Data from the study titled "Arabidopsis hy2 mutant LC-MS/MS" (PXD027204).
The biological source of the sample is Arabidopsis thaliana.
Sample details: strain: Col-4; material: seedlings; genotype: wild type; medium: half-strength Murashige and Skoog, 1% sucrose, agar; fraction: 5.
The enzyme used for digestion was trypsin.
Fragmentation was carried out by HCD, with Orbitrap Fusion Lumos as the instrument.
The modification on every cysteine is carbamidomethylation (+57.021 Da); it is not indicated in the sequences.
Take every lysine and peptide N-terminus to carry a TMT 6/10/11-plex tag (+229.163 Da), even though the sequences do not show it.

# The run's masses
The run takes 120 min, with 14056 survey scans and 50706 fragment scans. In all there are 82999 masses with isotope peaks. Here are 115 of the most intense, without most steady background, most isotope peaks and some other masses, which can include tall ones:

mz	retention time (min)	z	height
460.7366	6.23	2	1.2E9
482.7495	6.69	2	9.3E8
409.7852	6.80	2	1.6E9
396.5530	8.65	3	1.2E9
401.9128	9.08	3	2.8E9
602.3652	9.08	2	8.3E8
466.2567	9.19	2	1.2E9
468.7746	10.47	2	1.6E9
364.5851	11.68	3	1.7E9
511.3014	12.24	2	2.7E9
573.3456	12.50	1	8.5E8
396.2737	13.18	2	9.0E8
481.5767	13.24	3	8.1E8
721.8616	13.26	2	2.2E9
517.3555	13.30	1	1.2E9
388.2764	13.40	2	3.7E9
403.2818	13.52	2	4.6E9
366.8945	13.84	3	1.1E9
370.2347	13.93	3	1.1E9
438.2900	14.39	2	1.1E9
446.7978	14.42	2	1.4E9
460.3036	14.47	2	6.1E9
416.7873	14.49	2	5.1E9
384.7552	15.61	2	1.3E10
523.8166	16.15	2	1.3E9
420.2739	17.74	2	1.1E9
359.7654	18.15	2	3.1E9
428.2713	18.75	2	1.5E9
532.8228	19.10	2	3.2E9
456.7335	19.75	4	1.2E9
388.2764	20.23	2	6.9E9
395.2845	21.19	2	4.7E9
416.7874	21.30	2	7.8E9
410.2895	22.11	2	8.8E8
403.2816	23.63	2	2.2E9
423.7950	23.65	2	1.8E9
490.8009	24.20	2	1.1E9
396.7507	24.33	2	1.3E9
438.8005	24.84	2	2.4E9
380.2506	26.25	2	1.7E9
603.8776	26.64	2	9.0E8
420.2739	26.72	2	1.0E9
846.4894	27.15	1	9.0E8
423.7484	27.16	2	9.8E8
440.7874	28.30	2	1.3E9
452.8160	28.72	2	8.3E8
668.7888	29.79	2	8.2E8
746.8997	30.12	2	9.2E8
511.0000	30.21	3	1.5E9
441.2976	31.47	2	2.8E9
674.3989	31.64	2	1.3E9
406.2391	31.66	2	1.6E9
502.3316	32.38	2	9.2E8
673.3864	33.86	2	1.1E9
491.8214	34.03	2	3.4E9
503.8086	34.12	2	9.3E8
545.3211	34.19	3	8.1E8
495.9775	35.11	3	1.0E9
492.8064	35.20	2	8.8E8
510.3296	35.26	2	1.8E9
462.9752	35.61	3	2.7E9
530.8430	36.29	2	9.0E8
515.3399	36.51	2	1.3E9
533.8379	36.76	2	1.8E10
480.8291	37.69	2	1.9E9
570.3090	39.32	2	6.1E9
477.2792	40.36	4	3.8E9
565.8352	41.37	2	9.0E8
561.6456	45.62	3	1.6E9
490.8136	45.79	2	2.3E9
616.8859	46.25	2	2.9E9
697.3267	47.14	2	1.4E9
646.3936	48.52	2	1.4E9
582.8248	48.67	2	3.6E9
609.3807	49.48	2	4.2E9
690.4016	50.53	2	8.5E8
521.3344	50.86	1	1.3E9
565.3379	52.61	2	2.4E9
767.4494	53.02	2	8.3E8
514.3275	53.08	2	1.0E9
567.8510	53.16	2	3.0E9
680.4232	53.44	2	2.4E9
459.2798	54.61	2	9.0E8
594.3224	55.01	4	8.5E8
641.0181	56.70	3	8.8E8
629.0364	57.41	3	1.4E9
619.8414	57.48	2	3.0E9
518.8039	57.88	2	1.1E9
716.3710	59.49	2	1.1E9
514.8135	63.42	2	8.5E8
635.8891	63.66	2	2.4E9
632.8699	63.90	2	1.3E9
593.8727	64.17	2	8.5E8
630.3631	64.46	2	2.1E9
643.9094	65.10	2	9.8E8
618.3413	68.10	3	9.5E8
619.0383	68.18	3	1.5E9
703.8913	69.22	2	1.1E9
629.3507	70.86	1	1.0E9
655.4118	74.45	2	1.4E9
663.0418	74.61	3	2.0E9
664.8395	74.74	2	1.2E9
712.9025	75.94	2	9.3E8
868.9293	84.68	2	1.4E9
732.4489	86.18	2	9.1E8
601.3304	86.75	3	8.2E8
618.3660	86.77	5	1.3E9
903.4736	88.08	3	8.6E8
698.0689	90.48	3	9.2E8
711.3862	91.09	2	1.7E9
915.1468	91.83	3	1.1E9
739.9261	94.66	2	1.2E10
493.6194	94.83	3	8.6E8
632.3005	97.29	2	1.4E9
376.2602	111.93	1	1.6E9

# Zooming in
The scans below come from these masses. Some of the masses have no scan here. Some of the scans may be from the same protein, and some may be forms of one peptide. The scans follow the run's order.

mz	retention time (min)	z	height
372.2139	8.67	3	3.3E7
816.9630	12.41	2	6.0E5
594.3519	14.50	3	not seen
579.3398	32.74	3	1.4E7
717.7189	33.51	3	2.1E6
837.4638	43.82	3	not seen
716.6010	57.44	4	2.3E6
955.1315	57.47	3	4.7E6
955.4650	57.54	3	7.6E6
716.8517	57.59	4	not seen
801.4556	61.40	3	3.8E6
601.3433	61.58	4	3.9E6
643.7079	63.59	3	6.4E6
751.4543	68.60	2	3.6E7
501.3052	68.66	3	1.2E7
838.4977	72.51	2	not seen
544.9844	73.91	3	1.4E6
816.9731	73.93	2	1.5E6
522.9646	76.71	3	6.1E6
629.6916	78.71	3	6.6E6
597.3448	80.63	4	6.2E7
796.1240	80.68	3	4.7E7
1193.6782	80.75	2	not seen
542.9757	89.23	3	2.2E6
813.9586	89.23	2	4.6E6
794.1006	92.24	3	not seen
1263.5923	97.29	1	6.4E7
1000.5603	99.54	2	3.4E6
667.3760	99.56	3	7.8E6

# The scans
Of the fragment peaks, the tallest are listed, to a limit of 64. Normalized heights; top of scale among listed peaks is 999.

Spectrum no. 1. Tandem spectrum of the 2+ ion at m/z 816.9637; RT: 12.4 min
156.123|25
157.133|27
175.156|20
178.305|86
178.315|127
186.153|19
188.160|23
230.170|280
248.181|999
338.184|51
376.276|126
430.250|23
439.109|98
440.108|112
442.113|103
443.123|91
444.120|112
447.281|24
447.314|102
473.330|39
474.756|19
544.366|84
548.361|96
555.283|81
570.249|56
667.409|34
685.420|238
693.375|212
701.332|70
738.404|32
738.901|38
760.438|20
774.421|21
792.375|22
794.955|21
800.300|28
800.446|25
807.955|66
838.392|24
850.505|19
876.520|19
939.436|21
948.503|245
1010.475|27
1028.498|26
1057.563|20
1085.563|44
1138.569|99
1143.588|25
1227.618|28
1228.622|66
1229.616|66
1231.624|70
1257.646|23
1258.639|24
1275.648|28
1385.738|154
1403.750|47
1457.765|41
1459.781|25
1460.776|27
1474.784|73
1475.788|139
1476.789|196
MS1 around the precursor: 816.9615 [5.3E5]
What each peak is: no assignments
Leading candidate: no reliable match

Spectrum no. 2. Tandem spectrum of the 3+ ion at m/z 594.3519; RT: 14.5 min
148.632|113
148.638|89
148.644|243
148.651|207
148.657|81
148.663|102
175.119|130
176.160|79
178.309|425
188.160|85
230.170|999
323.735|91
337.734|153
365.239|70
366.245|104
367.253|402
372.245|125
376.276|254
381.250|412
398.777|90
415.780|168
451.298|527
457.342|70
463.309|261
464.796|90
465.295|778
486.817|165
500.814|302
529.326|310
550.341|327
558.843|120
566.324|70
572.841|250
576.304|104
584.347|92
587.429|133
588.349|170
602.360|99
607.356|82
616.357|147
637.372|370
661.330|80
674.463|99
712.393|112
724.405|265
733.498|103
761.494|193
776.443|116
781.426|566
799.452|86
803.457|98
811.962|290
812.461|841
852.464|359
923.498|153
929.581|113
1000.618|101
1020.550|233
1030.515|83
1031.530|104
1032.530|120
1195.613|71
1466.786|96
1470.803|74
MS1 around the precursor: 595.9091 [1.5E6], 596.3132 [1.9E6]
What each peak is: y1 +K at 376.28; y2 +S at 463.31; y3 +S at 550.34; y4 +S at 637.37; y5 +S at 724.41; y6 +G at 781.43; y7 +A at 852.46; y8 +A at 923.50; y9 +P at 1020.55; b1 +K at 587.43; b2 +S at 674.46; b2 2+ at 337.73; b3 +S at 761.49; b3 2+ at 381.25; b5 +PA at 929.58; b5 2+ at 465.30; b6 +A at 1000.62; b6 2+ at 500.81; b7 2+ +G at 529.33; b8 2+ +S at 572.84; b9 2+ +S at 616.36; b3-H2O 2+ at 372.25; b9-H2O 2+ at 607.36; a3 at 733.50; precursor-H2O 3+ at 588.35; cleaved tag at 230.17
Leading candidate: KSSPAAGSSSSK
Estimated probability: 99%
Competing matches: n/a

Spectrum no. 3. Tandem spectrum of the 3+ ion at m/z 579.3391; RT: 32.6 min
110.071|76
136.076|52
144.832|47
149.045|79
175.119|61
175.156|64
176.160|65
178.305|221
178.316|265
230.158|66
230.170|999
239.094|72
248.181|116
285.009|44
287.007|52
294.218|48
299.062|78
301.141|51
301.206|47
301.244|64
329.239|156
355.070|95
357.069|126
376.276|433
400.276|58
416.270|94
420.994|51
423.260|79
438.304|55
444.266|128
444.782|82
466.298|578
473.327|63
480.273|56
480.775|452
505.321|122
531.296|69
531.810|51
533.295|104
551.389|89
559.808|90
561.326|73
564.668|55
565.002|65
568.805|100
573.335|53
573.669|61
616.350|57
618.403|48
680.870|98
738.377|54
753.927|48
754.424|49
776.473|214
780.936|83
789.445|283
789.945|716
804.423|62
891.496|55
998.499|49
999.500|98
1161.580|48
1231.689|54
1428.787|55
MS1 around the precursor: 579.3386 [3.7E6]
What each peak is: y1 +K at 376.28; y2 +E at 505.32; y3 +L at 618.40; y5 +TG at 776.47; y6 +D at 891.50; b1 2+ +K at 294.22; b3 2+ +EE at 423.26; b4 2+ +D at 480.78; b5 2+ +T at 531.30; b6 2+ +G at 559.81; b7 +L at 1231.69; b7 2+ at 616.35; b8 2+ +E at 680.87; precursor-H2O 3+ at 573.34; precursor-NH3 3+ at 573.67; cleaved tag at 230.17
Leading candidate: KEEDTGLEK
Estimated probability: 99%
Competing matches: n/a

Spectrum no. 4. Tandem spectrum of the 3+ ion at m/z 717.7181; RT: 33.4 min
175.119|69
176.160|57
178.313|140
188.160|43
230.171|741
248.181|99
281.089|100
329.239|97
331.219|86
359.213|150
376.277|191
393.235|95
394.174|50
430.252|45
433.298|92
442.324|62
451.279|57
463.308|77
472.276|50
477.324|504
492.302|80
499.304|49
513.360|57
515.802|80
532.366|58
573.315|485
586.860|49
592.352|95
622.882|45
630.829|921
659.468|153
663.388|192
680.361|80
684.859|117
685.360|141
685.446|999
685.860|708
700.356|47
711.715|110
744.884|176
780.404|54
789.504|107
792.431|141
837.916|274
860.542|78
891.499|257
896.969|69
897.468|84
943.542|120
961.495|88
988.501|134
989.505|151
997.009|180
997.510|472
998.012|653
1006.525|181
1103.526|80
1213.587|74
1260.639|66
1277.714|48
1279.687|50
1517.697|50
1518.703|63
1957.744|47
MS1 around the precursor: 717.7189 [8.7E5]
What each peak is: y1 +K at 376.28; y2 +T at 477.32; y3 +D at 592.35; y4 +A at 663.39; y5 +E at 792.43; y6 +V at 891.50; y7 +D at 1006.53; y12 2+ at 896.97; b1 +E at 359.21; b2 +A at 430.25; b4 2+ +NK at 451.28; b5 2+ +E at 515.80; b6 2+ +D at 573.32; b7 +D at 1260.64; b7 2+ at 630.83; b8 2+ +V at 680.36; b9 2+ +E at 744.88; b10 2+ +A at 780.40; b11 2+ +D at 837.92; y7-NH3 at 989.51; a1 at 331.22; precursor-H2O 3+ at 711.72; cleaved tag at 230.17; y12 2+ iso1 at 897.47
Leading candidate: EANKEDDVEADTK
Estimated probability: 99%
Competing matches: n/a

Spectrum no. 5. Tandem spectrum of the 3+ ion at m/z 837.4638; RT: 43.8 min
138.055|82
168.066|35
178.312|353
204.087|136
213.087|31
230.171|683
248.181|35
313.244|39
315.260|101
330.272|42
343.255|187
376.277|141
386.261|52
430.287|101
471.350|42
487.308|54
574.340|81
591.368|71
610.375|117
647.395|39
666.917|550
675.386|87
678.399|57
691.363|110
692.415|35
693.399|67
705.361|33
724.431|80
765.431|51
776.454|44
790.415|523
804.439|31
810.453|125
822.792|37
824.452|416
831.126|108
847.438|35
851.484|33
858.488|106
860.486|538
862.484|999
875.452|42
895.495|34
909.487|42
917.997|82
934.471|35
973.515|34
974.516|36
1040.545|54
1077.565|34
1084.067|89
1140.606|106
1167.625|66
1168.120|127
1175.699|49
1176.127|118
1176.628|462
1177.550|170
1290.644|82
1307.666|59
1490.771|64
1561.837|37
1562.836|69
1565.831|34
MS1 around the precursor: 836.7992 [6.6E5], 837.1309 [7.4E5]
What each peak is: y1 +K at 376.28; y3 +SQ at 591.37; y4 +S at 678.40; y5 +S at 765.43; y6 +P at 862.48; y7 2+ +K at 610.38; y8 2+ +L at 666.92; y9 2+ +D at 724.43; y12 2+ +GSQ at 860.49; y13 2+ +N[+0.9840] at 918.00; y16 2+ +GST at 1040.55; y17 2+ +S at 1084.07; b1 +L at 343.26; b2 +S at 430.29; b3 +G at 487.31; b4 +S at 574.34; b5 +T at 675.39; b6 +N[+0.9840] at 790.42; b7 +G at 847.44; b8 +S at 934.47; b10 +QD at 1177.55; b11 +L at 1290.64; b12 2+ +K at 824.45; y12-H2O 2+ at 851.48; y13-NH3 2+ at 909.49; a1 at 315.26; a5 at 647.40; precursor-H2O 3+ at 831.13; LK internal at 471.35; cleaved tag at 230.17
Leading candidate: LSGSTN[+0.9840]GSQDLKPSSSQK selected as M+1
Estimated probability: 90%
Competing matches: n/a

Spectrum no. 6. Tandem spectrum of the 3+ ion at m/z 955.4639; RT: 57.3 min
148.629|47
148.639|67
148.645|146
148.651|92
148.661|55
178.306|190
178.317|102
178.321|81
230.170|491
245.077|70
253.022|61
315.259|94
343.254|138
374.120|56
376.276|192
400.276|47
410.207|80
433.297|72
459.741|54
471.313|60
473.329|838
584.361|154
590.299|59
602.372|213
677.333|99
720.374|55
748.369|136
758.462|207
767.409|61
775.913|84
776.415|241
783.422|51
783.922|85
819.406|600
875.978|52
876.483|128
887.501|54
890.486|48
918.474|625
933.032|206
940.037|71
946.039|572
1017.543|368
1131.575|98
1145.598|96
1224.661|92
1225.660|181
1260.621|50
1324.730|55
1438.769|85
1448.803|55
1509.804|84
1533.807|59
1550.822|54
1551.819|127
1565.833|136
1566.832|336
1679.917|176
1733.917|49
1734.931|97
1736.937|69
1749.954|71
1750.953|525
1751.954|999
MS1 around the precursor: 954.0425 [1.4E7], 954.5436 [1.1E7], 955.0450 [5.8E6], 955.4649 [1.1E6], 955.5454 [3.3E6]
What each peak is: y1 +K at 376.28; y2 +P at 473.33; y3 +E at 602.37; y5 +GV at 758.46; y6 +E at 887.50; y8 +DE at 1131.58; b4 at 590.30; b5 +S at 677.33; b6 +A at 748.37; b7 +A at 819.41; b8 +V at 918.47; b9 +V at 1017.54; b10 +Q at 1145.60; b11 +D at 1260.62; y3-H2O at 584.36; a6 at 720.37; DEE internal at 374.12; cleaved tag at 230.17
Leading candidate: GESSSAAVVQDDEEVDEEGVEPK selected as M+1
Estimated probability: 99%
Competing matches: n/a

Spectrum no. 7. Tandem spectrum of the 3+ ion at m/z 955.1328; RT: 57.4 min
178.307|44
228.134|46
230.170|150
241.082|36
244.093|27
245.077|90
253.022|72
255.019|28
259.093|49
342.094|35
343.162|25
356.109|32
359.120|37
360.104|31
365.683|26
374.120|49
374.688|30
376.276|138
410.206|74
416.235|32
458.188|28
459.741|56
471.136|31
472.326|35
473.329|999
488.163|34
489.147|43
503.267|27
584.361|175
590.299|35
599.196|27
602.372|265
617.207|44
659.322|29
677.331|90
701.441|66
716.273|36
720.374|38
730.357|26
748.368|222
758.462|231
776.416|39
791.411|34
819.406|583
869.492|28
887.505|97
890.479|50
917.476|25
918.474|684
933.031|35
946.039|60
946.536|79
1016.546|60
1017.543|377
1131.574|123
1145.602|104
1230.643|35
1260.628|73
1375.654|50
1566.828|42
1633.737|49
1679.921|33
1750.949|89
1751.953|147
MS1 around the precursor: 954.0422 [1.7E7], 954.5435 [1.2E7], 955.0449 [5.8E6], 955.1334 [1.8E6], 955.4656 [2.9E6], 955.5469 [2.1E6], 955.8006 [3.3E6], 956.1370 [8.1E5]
What each peak is: y1 +K at 376.28; y2 +P at 473.33; y3 +E at 602.37; y4 +V at 701.44; y5 +G at 758.46; y6 +E at 887.51; y7 +E at 1016.55; y8 +D at 1131.57; y9 +V at 1230.64; b2 +GE at 416.24; b3 +S at 503.27; b4 +S at 590.30; b5 +S at 677.33; b6 +A at 748.37; b7 +A at 819.41; b8 +V at 918.47; b9 +V at 1017.54; b10 +Q at 1145.60; b11 +D at 1260.63; b12 +D at 1375.65; b14 +EE at 1633.74; y3-H2O at 584.36; y6-H2O at 869.49; b5-H2O at 659.32; b6-H2O at 730.36; a6 at 720.37; a7 at 791.41; a8 at 890.48; VQ internal at 228.13; EE-H2O internal at 241.08; QD internal at 244.09; DE internal at 245.08; EE internal at 259.09; DDE-H2O internal at 342.09; VQD internal at 343.16; DEE-H2O internal at 356.11; QDD internal at 359.12; DDE internal at 360.10; DEE internal at 374.12; VQDD internal at 458.19; QDDE internal at 488.16; DDEE internal at 489.15; cleaved tag at 230.17
Leading candidate: GESSSAAVVQDDEEVDEEGVEPK
Estimated probability: 99%
Competing matches: n/a

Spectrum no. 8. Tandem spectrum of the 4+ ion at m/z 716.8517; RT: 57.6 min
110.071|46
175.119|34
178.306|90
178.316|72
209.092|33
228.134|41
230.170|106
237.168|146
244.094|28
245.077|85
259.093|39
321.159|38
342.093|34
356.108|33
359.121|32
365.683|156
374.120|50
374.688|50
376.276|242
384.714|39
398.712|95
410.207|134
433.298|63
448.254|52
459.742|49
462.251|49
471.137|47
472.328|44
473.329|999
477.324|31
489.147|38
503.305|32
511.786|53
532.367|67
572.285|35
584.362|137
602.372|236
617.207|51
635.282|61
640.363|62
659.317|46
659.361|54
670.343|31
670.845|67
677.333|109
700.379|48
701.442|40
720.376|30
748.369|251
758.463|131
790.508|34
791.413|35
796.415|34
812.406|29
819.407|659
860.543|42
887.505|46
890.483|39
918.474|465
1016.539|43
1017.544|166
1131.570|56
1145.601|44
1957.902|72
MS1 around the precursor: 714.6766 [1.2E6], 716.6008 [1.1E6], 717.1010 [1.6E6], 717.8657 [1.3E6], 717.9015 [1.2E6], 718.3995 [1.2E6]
What each peak is: y1 +K at 376.28; y2 +P at 473.33; y2 2+ at 237.17; y3 +E at 602.37; y4 +V at 701.44; y5 +G at 758.46; y6 +E at 887.51; y7 +E at 1016.54; y8 +D at 1131.57; b5 at 677.33; b6 +A at 748.37; b7 +A at 819.41; b8 +V at 918.47; b9 +V at 1017.54; b10 +Q at 1145.60; y3-H2O at 584.36; b4-H2O at 572.29; b5-H2O at 659.32; a6 at 720.38; a7 at 791.41; a8 at 890.48; VQ internal at 228.13; QD internal at 244.09; DE internal at 245.08; EE internal at 259.09; DEE-H2O internal at 356.11; QDD internal at 359.12; DEE internal at 374.12; DDEE internal at 489.15; cleaved tag at 230.17
Leading candidate: GESSSAAVVQDDEEVDEEGVEPK selected as M+1
Estimated probability: 99%
Competing matches: n/a

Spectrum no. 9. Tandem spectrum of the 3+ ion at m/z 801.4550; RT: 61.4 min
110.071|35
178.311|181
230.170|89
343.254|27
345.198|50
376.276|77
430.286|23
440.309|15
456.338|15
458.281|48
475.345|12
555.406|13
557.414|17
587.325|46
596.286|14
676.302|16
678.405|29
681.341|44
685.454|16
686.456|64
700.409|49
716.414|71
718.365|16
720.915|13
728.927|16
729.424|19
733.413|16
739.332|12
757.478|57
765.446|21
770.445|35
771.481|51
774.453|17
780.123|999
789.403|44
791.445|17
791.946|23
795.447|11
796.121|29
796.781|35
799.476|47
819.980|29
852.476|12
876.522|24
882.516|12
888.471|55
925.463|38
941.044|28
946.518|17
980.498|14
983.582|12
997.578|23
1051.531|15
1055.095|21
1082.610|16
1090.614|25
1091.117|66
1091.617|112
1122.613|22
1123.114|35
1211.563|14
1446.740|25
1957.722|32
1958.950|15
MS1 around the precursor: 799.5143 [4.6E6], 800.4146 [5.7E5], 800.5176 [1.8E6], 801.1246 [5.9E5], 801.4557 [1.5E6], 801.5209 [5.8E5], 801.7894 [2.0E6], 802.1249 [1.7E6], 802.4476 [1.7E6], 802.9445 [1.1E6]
What each peak is: y1 +K at 376.28; y2 +V at 475.35; y5 +PNA at 757.48; y11 2+ at 678.41; y12 2+ +T at 728.93; b1 +D at 345.20; b2 +I at 458.28; b3 +E at 587.33; b4 +L at 700.41; b5 +V at 799.48; b6 +M[+15.9949] at 946.52; y7-NH3 at 983.58; b6-CH4SO at 882.52; a2 at 430.29; a5 at 771.48; precursor-CH4SO 3+ at 780.12; precursor-H2O 3+ at 795.45; cleaved tag at 230.17; y12 2+ iso1 at 729.42
Leading candidate: DIELVM[+15.9949]TQAGVSRPNAVK
Estimated probability: 99%
Competing matches: n/a
Probable second peptide in the scan: LDMEAVPENK, charge 2, m/z 802.45; its peaks: y4 at 716.41; b4 at 718.37; b5 at 789.40; b6 at 888.47

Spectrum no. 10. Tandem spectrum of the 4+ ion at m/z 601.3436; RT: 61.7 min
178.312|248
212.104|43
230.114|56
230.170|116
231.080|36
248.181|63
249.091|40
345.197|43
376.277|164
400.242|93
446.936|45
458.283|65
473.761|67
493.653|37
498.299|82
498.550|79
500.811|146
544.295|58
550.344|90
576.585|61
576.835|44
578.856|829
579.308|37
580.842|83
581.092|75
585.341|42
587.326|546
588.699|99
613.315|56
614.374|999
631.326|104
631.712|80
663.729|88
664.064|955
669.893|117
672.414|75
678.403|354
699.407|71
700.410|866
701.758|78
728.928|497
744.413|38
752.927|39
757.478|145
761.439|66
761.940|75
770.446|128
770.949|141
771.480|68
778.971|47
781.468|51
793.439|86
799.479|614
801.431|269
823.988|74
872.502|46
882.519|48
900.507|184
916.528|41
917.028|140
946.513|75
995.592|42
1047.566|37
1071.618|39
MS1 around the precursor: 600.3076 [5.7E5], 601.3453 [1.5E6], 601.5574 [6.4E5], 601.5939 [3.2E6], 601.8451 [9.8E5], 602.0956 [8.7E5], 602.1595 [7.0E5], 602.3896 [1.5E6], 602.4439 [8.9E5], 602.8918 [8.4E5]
Same neutral mass as scan 9, at another charge and at about the same time. The peaks in common include scan 9's b3, b4, b5, b6, y1, y5, y11 2+ and y12 2+.
What each peak is: y1 +K at 376.28; y5 at 757.48; y7 2+ +SR at 500.81; y8 2+ +V at 550.34; y9 2+ +G at 578.86; y10 2+ +A at 614.37; y11 2+ +Q at 678.40; y12 2+ +T at 728.93; b1 +D at 345.20; b2 +I at 458.28; b3 +E at 587.33; b4 +L at 700.41; b5 +V at 799.48; b6 +M[+15.9949] at 946.51; b7 +T at 1047.57; y11-NH3 2+ at 669.89; y13-H2O 2+ at 793.44; b5-H2O at 781.47; b6-CH4SO at 882.52; a4 at 672.41; a5 at 771.48; precursor-CH4SO 4+ at 585.34; PN internal at 212.10; TQ internal at 230.11; M[+15.9949]T-H2O internal at 231.08; M[+15.9949]T internal at 249.09; cleaved tag at 230.17
Leading candidate: DIELVM[+15.9949]TQAGVSRPNAVK
Estimated probability: 99%
Competing matches: n/a

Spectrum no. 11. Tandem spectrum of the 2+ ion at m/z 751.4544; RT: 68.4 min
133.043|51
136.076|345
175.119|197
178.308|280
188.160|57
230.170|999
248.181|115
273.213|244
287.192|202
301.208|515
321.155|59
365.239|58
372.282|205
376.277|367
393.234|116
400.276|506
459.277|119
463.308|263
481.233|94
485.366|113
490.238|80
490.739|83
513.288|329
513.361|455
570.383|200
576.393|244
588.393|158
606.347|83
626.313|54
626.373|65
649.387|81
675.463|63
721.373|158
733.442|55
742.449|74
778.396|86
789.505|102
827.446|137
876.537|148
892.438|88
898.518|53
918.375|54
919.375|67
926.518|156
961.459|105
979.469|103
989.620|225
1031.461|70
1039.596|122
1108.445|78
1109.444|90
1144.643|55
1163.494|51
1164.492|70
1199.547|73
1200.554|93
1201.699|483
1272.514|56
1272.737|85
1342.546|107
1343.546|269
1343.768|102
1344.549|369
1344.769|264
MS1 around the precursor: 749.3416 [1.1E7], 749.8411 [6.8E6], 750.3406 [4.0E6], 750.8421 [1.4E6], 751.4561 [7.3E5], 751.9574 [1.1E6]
What each peak is: y1 +K at 376.28; y2 +S at 463.31; y3 +I at 576.39; y4 +V at 675.46; y5 +N at 789.51; y6 +S at 876.54; y7 +L at 989.62; y9 +PD at 1201.70; b1 +A at 301.21; b3 +PD at 513.29; b4 +L at 626.37; b6 +SN at 827.45; b7 +V at 926.52; b8 +I at 1039.60; a1 at 273.21; a7 at 898.52; precursor-H2O 2+ at 742.45; PDLSNV internal at 626.31; cleaved tag at 230.17
Leading candidate: APDLSNVISK
Estimated probability: 99%
Competing matches: n/a

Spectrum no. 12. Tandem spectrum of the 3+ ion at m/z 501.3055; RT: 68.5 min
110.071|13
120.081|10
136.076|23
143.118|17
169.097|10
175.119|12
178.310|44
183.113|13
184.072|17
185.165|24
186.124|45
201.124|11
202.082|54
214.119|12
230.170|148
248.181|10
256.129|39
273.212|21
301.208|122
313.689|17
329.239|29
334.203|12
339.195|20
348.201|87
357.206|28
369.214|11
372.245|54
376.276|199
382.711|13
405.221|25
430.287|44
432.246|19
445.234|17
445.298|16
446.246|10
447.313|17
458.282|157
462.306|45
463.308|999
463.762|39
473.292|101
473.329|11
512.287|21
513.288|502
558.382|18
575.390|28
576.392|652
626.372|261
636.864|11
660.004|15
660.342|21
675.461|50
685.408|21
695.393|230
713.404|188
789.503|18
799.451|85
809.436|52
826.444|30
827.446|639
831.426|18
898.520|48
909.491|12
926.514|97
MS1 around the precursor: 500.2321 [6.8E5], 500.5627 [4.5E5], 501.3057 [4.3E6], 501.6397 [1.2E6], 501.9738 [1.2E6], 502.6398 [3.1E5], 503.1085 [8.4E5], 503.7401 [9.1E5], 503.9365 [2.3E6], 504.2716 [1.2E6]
Same neutral mass as scan 11, in a different charge state and at about the same time. Recurring here: that scan's b4, b6, b7, y1, y2, y3, y4 and y5.
What each peak is: y1 +K at 376.28; y2 +S at 463.31; y3 +I at 576.39; y4 +V at 675.46; y5 +N at 789.50; b1 +A at 301.21; b3 +PD at 513.29; b4 +L at 626.37; b5 +S at 713.40; b6 +N at 827.45; b7 +V at 926.51; y2-H2O at 445.30; y3-H2O at 558.38; b5-H2O at 695.39; b6-H2O at 809.44; b7-NH3 at 909.49; a1 at 273.21; a5 at 685.41; a6 at 799.45; a7 at 898.52; LS-H2O internal at 183.11; SN-H2O internal at 184.07; NV-CO internal at 186.12; LS internal at 201.12; SN internal at 202.08; NV internal at 214.12; cleaved tag at 230.17
Leading candidate: APDLSNVISK
Estimated probability: 99%
Competing matches: n/a

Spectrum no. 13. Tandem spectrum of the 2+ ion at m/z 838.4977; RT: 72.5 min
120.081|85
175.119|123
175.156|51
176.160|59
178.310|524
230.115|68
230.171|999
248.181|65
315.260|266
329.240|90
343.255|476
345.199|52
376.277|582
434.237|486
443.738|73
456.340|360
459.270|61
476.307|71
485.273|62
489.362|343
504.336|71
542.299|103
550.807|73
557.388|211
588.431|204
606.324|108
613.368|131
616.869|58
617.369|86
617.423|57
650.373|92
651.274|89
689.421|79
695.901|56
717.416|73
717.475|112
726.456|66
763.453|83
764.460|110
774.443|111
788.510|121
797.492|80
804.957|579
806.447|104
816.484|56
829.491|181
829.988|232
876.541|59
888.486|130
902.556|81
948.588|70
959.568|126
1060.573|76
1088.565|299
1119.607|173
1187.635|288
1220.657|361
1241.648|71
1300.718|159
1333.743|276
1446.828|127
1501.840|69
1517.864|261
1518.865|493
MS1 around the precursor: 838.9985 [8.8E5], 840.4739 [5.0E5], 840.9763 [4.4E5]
What each peak is: y1 +K at 376.28; y2 +L at 489.36; y3 +V at 588.43; y4 +E at 717.48; y5 +A at 788.51; y6 +N at 902.56; y7 +G at 959.57; y8 +C at 1119.61; y9 +T at 1220.66; y10 +L at 1333.74; b1 +L at 343.26; b2 +L at 456.34; b3 +T at 557.39; b4 +C at 717.42; b5 +G at 774.44; b6 +N at 888.49; b8 +AE at 1088.57; b9 +V at 1187.64; b10 +L at 1300.72; a1 at 315.26; a4 at 689.42; a8 at 1060.57; precursor-H2O 2+ at 829.49; precursor-NH3 2+ at 829.99; cleaved tag at 230.17
Leading candidate: LLTCGNAEVLK
Estimated probability: 99%
Competing matches: n/a

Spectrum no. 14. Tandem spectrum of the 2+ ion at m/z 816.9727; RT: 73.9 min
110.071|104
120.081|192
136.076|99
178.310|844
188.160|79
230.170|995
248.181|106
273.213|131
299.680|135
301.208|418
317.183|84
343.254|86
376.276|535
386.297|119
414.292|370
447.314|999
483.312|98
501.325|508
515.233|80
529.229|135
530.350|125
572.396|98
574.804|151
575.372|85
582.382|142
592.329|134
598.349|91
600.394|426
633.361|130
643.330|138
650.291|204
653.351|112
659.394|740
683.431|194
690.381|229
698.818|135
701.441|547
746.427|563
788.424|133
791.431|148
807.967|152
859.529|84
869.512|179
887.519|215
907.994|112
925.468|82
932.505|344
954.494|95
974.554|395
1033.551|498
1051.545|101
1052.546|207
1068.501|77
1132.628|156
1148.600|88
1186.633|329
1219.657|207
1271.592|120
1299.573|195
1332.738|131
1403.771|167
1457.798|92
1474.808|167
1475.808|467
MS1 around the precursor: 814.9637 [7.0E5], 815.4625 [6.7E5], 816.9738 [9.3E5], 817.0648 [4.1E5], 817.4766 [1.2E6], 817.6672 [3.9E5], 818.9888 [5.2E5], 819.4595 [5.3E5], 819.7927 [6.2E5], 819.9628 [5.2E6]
What each peak is: y1 +K at 376.28; y2 +A at 447.31; y4 +PD at 659.39; y5 +S at 746.43; y6 +W at 932.51; y7 +T at 1033.55; y8 +V at 1132.63; y9 +S at 1219.66; y10 +L at 1332.74; b1 +A at 301.21; b2 +L at 414.29; b3 +S at 501.33; b4 +V at 600.39; b5 +T at 701.44; b6 +W at 887.52; b7 +S at 974.55; b9 +PD at 1186.63; b3-H2O at 483.31; b4-H2O at 582.38; b5-H2O at 683.43; b6-H2O at 869.51; a1 at 273.21; a2 at 386.30; a4 at 572.40; a6 at 859.53; precursor-H2O 2+ at 807.97; cleaved tag at 230.17
Leading candidate: ALSVTWSPDAK
Estimated probability: 99%
Competing matches: n/a

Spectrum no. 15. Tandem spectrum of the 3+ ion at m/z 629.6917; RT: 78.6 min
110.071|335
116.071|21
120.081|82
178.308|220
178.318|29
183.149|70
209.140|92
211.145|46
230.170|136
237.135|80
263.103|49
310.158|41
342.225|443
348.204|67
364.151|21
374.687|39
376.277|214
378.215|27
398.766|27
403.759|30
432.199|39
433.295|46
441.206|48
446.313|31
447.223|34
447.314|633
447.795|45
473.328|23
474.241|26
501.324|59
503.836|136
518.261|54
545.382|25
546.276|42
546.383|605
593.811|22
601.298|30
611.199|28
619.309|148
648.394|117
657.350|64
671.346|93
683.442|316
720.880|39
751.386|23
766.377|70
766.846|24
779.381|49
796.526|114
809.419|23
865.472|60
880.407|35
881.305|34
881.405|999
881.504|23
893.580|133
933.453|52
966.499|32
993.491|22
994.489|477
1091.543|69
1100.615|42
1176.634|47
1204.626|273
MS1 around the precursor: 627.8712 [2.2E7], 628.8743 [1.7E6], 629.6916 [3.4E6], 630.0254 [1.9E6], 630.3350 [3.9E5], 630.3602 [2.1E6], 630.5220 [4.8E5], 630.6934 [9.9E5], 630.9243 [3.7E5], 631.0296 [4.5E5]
What each peak is: y1 +K at 376.28; y2 +A at 447.31; y3 +V at 546.38; y4 +H at 683.44; y4 2+ at 342.23; y5 +L at 796.53; y5 2+ at 398.77; y6 +P at 893.58; y7 2+ +L at 503.84; b2 +GC at 447.22; b3 +A at 518.26; b4 +T at 619.31; b5 +F at 766.38; b6 +D at 881.41; b7 +L at 994.49; b8 +P at 1091.54; b9 +L at 1204.63; b10 2+ +H at 671.35; b11 2+ +V at 720.88; b4-H2O at 601.30; a7 at 966.50; a9 at 1176.63; LP-CO internal at 183.15; HV-CO internal at 209.14; LP internal at 211.15; HV internal at 237.14; FD internal at 263.10; PLH internal at 348.20; TFD internal at 364.15; imm H at 110.07; imm F at 120.08; cleaved tag at 230.17
Leading candidate: GCATFDLPLHVAK
Estimated probability: 99%
Competing matches: n/a

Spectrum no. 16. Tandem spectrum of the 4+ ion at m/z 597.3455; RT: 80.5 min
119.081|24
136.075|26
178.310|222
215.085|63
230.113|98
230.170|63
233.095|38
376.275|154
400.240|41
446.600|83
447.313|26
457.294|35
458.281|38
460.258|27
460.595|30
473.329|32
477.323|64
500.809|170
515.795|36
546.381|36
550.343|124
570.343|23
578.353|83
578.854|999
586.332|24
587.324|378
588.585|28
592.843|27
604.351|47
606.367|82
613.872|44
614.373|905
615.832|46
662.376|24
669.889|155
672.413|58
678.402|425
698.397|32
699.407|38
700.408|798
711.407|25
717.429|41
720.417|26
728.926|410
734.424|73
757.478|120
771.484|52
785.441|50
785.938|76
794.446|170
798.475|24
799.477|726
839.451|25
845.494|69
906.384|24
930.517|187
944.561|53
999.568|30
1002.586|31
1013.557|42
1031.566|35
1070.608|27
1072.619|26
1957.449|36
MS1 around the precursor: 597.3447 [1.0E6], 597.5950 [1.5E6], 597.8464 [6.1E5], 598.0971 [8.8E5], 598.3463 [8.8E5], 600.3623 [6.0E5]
Against scan 9, the neutral mass is about 15.99 Da lighter. Shared peaks include that scan's b2, b3, b4, b5, y1, y5, y11 2+ and y12 2+. Moved by the same mass: that scan's b6 to 930.52.
What each peak is: y1 +K at 376.28; y3 +AV at 546.38; y5 +PN at 757.48; y6 2+ +R at 457.29; y7 2+ +S at 500.81; y8 2+ +V at 550.34; y9 2+ +G at 578.85; y10 2+ +A at 614.37; y11 2+ +Q at 678.40; y12 2+ +T at 728.93; y13 2+ +M at 794.45; b2 +DI at 458.28; b3 +E at 587.32; b4 +L at 700.41; b5 +V at 799.48; b6 +M at 930.52; b7 +T at 1031.57; y9-NH3 2+ at 570.34; y11-NH3 2+ at 669.89; y12-NH3 2+ at 720.42; y13-H2O 2+ at 785.44; y13-NH3 2+ at 785.94; b7-H2O at 1013.56; a4 at 672.41; a5 at 771.48; precursor-H2O 4+ at 592.84; MT-H2O internal at 215.09; TQ internal at 230.11; MT internal at 233.10; cleaved tag at 230.17
Leading candidate: DIELVMTQAGVSRPNAVK
Estimated probability: 99%
Competing matches: n/a
Probable second peptide in the scan: SLSSLQVLQETK, charge 3, m/z 597.69; its peaks: y2 at 477.32; b4 at 604.35; y3 at 606.37; y4 at 734.42; b6 at 845.49; b7 at 944.56

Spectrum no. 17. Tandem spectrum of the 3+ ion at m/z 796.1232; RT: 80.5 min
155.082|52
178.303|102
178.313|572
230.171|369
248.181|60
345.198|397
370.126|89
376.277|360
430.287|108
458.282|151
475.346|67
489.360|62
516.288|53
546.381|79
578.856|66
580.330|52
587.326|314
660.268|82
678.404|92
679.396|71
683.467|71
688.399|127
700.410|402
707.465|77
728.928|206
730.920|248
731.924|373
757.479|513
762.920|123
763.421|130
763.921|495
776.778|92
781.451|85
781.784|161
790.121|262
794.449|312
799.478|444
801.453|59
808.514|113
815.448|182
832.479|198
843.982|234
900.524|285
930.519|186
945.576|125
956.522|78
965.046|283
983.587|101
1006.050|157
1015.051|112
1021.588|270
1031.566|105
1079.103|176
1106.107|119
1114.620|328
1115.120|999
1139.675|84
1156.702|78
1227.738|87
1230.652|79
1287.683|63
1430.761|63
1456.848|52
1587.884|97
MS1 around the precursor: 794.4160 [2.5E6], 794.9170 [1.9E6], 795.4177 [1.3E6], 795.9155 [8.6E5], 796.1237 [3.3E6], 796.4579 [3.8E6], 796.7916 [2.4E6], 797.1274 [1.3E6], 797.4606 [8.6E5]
The same neutral mass as scan 16, in a different charge state and at about the same time. Recurring here: that scan's b7, y1, y3, y5, y9 2+, y11 2+, y12 2+ and y13 2+.
What each peak is: y1 +K at 376.28; y2 +V at 475.35; y3 +A at 546.38; y5 +PN at 757.48; y9 at 1156.70; y9 2+ at 578.86; y10 +A at 1227.74; y11 2+ +Q at 678.40; y12 +T at 1456.85; y12 2+ at 728.93; y13 +M at 1587.88; y13 2+ at 794.45; y14 2+ +V at 843.98; y15 2+ +L at 900.52; y16 2+ +E at 965.05; y17 2+ +I at 1021.59; b1 +D at 345.20; b2 +I at 458.28; b3 +E at 587.33; b4 +L at 700.41; b5 +V at 799.48; b6 +M at 930.52; b7 +T at 1031.57; b10 +QAG at 1287.68; b13 2+ +VSR at 815.45; b16 2+ +PNA at 956.52; b17 2+ +V at 1006.05; y7-NH3 at 983.59; y9-NH3 at 1139.68; a2 at 430.29; precursor-H2O 3+ at 790.12; cleaved tag at 230.17
Leading candidate: DIELVMTQAGVSRPNAVK
Estimated probability: 99%
Competing matches: n/a

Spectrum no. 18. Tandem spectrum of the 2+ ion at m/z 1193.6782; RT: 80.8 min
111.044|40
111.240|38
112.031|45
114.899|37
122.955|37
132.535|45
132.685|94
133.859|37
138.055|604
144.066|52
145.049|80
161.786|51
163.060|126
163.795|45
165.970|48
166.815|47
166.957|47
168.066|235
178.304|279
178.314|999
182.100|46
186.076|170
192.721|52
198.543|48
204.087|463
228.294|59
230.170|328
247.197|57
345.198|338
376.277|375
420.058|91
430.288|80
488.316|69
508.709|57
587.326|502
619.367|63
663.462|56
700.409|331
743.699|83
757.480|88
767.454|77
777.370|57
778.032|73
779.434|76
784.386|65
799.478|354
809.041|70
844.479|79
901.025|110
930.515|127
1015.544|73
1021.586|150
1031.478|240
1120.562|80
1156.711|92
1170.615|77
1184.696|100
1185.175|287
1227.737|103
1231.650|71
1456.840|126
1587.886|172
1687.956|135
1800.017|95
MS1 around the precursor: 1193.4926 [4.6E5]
The same neutral mass as scan 17, in a different charge state and at about the same time. Recurring here: that scan's b6, y1, y5, y9, y10, y12, y13 and y17 2+.
What each peak is: y1 +K at 376.28; y5 at 757.48; y9 at 1156.71; y10 +A at 1227.74; y12 +TQ at 1456.84; y13 +M at 1587.89; y17 2+ at 1021.59; b1 +D at 345.20; b3 +IE at 587.33; b4 +L at 700.41; b5 +V at 799.48; b6 +M at 930.52; a2 at 430.29; precursor-NH3 2+ at 1185.18; cleaved tag at 230.17
Leading candidate: DIELVMTQAGVSRPNAVK
Estimated probability: 99%
Competing matches: n/a

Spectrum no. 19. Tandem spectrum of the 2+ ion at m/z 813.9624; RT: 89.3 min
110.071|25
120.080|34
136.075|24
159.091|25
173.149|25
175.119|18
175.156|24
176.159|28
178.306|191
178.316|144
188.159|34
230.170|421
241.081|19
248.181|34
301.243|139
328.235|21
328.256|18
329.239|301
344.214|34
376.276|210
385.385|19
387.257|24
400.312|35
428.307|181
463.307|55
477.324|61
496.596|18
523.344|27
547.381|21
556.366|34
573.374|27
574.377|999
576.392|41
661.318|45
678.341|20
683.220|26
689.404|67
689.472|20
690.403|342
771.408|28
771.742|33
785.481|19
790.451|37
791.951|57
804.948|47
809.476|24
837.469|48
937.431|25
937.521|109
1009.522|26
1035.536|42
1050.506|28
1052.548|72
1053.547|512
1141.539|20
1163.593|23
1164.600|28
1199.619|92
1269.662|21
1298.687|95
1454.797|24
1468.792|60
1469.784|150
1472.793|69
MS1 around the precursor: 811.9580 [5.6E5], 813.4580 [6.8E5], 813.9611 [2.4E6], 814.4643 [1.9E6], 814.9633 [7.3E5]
What each peak is: y1 +K at 376.28; y2 +T at 477.32; y3 +P at 574.38; y4 +D at 689.40; y5 +T at 790.45; y6 +F at 937.52; y7 +D at 1052.55; y8 +F at 1199.62; y9 +V at 1298.69; b1 +V at 329.24; b2 +V at 428.31; b4 +FD at 690.40; b5 +F at 837.47; b7 +TD at 1053.55; y3-H2O at 556.37; b7-H2O at 1035.54; a1 at 301.24; a2 at 400.31; a3 at 547.38; a5 at 809.48; imm F at 120.08; cleaved tag at 230.17
Leading candidate: VVFDFTDPTK
Estimated probability: 99%
Competing matches: n/a
Probable second peptide in the scan: NAMDEFLISK, charge 2, m/z 813.45; its peaks: y2 at 463.31; y3 at 576.39; b4 at 661.32; y4 at 689.47; b6 at 937.43; b8 at 1163.59

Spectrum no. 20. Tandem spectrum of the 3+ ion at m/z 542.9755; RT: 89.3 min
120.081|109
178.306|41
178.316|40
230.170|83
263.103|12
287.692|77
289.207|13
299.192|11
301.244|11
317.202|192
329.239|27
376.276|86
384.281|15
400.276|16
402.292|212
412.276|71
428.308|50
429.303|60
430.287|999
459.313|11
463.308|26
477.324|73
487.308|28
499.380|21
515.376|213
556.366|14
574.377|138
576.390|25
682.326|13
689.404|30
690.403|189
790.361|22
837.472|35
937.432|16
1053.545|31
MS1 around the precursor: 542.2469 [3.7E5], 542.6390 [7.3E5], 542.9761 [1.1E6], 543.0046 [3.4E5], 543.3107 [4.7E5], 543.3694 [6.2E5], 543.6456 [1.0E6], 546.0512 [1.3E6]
The same neutral mass as scan 19, in a different charge state and at about the same time. The peaks in common include scan 19's b2, b4, b5, b7, y1, y2, y3 and y4.
What each peak is: y1 +K at 376.28; y2 +T at 477.32; y3 +P at 574.38; y3 2+ at 287.69; y4 +D at 689.40; b1 +V at 329.24; b2 +V at 428.31; b4 +FD at 690.40; b5 +F at 837.47; b7 +TD at 1053.55; y2-H2O at 459.31; y3-H2O at 556.37; a1 at 301.24; imm F at 120.08; cleaved tag at 230.17
Leading candidate: VVFDFTDPTK
Estimated probability: 99%
Competing matches: n/a

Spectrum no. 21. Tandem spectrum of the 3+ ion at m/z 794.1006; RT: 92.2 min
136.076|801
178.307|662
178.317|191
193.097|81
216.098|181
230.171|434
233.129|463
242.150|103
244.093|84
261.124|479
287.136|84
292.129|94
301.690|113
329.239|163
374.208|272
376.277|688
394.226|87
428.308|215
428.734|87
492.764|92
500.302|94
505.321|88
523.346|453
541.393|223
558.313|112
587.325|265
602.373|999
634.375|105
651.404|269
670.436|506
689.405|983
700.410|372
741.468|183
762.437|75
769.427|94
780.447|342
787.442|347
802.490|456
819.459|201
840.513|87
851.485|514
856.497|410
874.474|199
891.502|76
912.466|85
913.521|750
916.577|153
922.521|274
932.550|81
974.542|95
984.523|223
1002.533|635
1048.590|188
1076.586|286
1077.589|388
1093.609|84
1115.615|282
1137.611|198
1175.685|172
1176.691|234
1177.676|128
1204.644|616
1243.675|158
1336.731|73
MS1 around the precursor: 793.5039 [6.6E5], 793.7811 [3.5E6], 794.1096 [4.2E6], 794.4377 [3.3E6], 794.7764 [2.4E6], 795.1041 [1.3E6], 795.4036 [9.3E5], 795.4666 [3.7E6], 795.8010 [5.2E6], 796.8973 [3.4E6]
What each peak is: y1 +K at 376.28; y2 +F at 523.35; y3 +Q at 651.40; y4 +E at 780.45; y5 +A at 851.49; y6 +A at 922.52; y8 +SQ at 1137.61; b3 +IED at 587.33; b4 +L at 700.41; b5 +S at 787.44; b6 +S at 874.47; b7 +Q at 1002.53; b8 +I at 1115.62; b9 +Q at 1243.68; y3-NH3 at 634.38; y4-H2O at 762.44; b5-H2O at 769.43; b7-H2O at 984.52; a7 at 974.54; SQA internal at 287.14; cleaved tag at 230.17
Leading candidate: IEDLSSQIQSQAAEQFK
Estimated probability: 90%
Competing matches: IEDLSSQLQSQAAEQFK (5%)
Probable second peptide in the scan: VVLEADGYQPYLISPEK, charge 3, m/z 793.78; its peaks: b2 at 428.31; y2 at 505.32; b3 at 541.39; y3 at 602.37; b4 at 670.44; y4 at 689.41; b5 at 741.47; y5 at 802.49; b6 at 856.50; b7 at 913.52; b8 at 1076.59; y8 at 1175.69; b9 at 1204.64

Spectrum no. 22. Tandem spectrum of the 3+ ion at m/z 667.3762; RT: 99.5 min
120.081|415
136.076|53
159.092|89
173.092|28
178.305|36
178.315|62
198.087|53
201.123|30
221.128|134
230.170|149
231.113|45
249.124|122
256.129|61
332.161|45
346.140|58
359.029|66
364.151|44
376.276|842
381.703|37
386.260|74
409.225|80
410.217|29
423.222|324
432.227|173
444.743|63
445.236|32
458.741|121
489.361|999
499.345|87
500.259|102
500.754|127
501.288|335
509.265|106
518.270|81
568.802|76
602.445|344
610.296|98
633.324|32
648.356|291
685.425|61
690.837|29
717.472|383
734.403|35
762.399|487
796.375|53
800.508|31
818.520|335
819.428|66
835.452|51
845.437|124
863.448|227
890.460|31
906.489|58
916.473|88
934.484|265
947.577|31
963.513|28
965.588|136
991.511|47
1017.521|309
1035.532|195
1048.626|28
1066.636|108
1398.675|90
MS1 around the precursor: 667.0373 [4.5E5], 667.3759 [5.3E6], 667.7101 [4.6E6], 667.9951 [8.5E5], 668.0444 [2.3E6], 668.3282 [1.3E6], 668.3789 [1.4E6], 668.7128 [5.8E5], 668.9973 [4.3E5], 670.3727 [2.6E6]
What each peak is: y1 +K at 376.28; y2 +L at 489.36; y3 +I at 602.45; y4 +D at 717.47; y5 +T at 818.52; y6 +F at 965.59; y7 +T at 1066.64; b2 +GV at 386.26; b3 +D at 501.29; b4 +F at 648.36; b5 +N at 762.40; b6 +T at 863.45; b7 +A at 934.48; b8 +T at 1035.53; b11 +FTD at 1398.68; y5-H2O at 800.51; y6-H2O at 947.58; y7-H2O at 1048.63; b6-H2O at 845.44; b7-H2O at 916.47; b8-H2O at 1017.52; a5 at 734.40; a6 at 835.45; a7 at 906.49; TA internal at 173.09; TF-CO internal at 221.13; TF-H2O internal at 231.11; TF internal at 249.12; FTD-H2O internal at 346.14; FTD internal at 364.15; imm F at 120.08; cleaved tag at 230.17
Leading candidate: GVDFNTATFTDILK
Estimated probability: 99%
Competing matches: n/a
Probable second peptide in the scan: VVAWYDNEWGYSQR, charge 3, m/z 667.99; its peaks: b3 at 499.35; y5 at 610.30; b4 at 685.43; y6 at 796.38; b6 at 963.51

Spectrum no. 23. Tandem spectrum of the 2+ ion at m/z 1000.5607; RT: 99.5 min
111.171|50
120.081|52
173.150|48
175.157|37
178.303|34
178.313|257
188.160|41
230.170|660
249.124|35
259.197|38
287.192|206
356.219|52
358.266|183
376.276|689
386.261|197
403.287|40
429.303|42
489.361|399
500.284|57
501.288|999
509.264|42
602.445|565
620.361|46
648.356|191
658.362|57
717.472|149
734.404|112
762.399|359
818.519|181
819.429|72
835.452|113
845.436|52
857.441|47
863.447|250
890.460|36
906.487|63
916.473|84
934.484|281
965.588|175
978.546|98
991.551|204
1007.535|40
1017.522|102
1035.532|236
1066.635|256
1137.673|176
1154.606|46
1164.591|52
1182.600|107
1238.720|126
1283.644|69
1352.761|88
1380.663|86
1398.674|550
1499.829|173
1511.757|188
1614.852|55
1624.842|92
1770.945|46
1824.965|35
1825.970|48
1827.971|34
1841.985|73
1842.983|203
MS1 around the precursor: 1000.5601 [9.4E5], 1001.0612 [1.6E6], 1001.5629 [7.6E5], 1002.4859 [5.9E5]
The same neutral mass as scan 22, at another charge and at about the same time. Recurring here: that scan's b11, y1, y2, y3, y4, y5, y6 and y7.
What each peak is: y1 +K at 376.28; y2 +L at 489.36; y3 +I at 602.45; y4 +D at 717.47; y5 +T at 818.52; y6 +F at 965.59; y7 +T at 1066.64; y8 +A at 1137.67; y9 +T at 1238.72; y10 +N at 1352.76; y11 +F at 1499.83; y12 +D at 1614.85; b1 +G at 287.19; b2 +V at 386.26; b3 +D at 501.29; b4 +F at 648.36; b5 +N at 762.40; b6 +T at 863.45; b7 +A at 934.48; b8 +T at 1035.53; b9 +F at 1182.60; b10 +T at 1283.64; b11 +D at 1398.67; b12 +I at 1511.76; b13 +L at 1624.84; b6-H2O at 845.44; b7-H2O at 916.47; b8-H2O at 1017.52; b9-H2O at 1164.59; b11-H2O at 1380.66; a1 at 259.20; a2 at 358.27; a4 at 620.36; a5 at 734.40; a6 at 835.45; a7 at 906.49; a8 at 1007.54; a9 at 1154.61; precursor-H2O 2+ at 991.55; TF internal at 249.12; imm F at 120.08; cleaved tag at 230.17
Leading candidate: GVDFNTATFTDILK
Estimated probability: 99%
Competing matches: n/a

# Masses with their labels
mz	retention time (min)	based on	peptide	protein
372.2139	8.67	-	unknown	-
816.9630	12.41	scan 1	unknown	-
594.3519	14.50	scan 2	KSSPAAGSSSSK	DEK4
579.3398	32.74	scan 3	KEEDTGLEK	DEK4
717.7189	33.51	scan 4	EANKEDDVEADTK	DEK4
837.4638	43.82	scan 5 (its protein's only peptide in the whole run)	LSGSTN[+0.9840]GSQDLKPSSSQK selected as M+1	PCN (rests on one peptide)
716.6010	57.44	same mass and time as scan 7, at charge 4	GESSSAAVVQDDEEVDEEGVEPK	At3g12390
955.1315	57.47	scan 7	GESSSAAVVQDDEEVDEEGVEPK	At3g12390
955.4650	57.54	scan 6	GESSSAAVVQDDEEVDEEGVEPK selected as M+1	At3g12390
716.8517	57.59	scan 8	GESSSAAVVQDDEEVDEEGVEPK selected as M+1	At3g12390
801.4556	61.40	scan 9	DIELVM[+15.9949]TQAGVSRPNAVK	At3g12390
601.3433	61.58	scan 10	DIELVM[+15.9949]TQAGVSRPNAVK	At3g12390
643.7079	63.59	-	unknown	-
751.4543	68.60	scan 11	APDLSNVISK	At3g12390
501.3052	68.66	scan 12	APDLSNVISK	At3g12390
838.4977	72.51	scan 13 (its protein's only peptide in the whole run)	LLTCGNAEVLK	WDS (rests on one peptide)
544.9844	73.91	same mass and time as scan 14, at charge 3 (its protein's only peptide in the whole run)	ALSVTWSPDAK	PCN (rests on one peptide)
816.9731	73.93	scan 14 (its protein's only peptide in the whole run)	ALSVTWSPDAK	PCN (rests on one peptide)
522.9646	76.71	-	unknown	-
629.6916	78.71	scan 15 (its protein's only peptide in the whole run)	GCATFDLPLHVAK	NIC1 (rests on one peptide)
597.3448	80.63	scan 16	DIELVMTQAGVSRPNAVK	At3g12390
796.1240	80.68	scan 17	DIELVMTQAGVSRPNAVK	At3g12390
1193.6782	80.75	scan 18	DIELVMTQAGVSRPNAVK	At3g12390
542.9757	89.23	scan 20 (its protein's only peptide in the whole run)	VVFDFTDPTK	B'ETA (rests on one peptide)
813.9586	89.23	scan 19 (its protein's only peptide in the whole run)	VVFDFTDPTK	B'ETA (rests on one peptide)
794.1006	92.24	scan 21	IEDLSSQIQSQAAEQFK	At3g12390 (or a close relative)
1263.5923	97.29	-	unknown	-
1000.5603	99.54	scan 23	GVDFNTATFTDILK	DEK4
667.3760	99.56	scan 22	GVDFNTATFTDILK	DEK4

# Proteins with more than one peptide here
- Scans 2, 3, 4, 22 and 23: 4 peptides of DEK domain-containing chromatin-associated protein 4 (DEK4, F4K4Y5). These scans cover residues 46-54, 217-229, 491-502 and 701-714 of its 778 residues.
- Scans 5 and 14: 2 peptides of WD repeat-containing protein PCN (PCN, Q8RXU6). These scans cover residues 201-211 and 318-335 of its 815 residues.
- Scans 6, 7, 8, 9, 10, 11, 12, 16, 17, 18 and 21: 4 peptides of Nascent polypeptide-associated complex subunit alpha-like protein 1 (At3g12390, Q9LHG9). These scans cover residues 118-185 of its 203 residues. 1 of the peptides could also come from a close relative.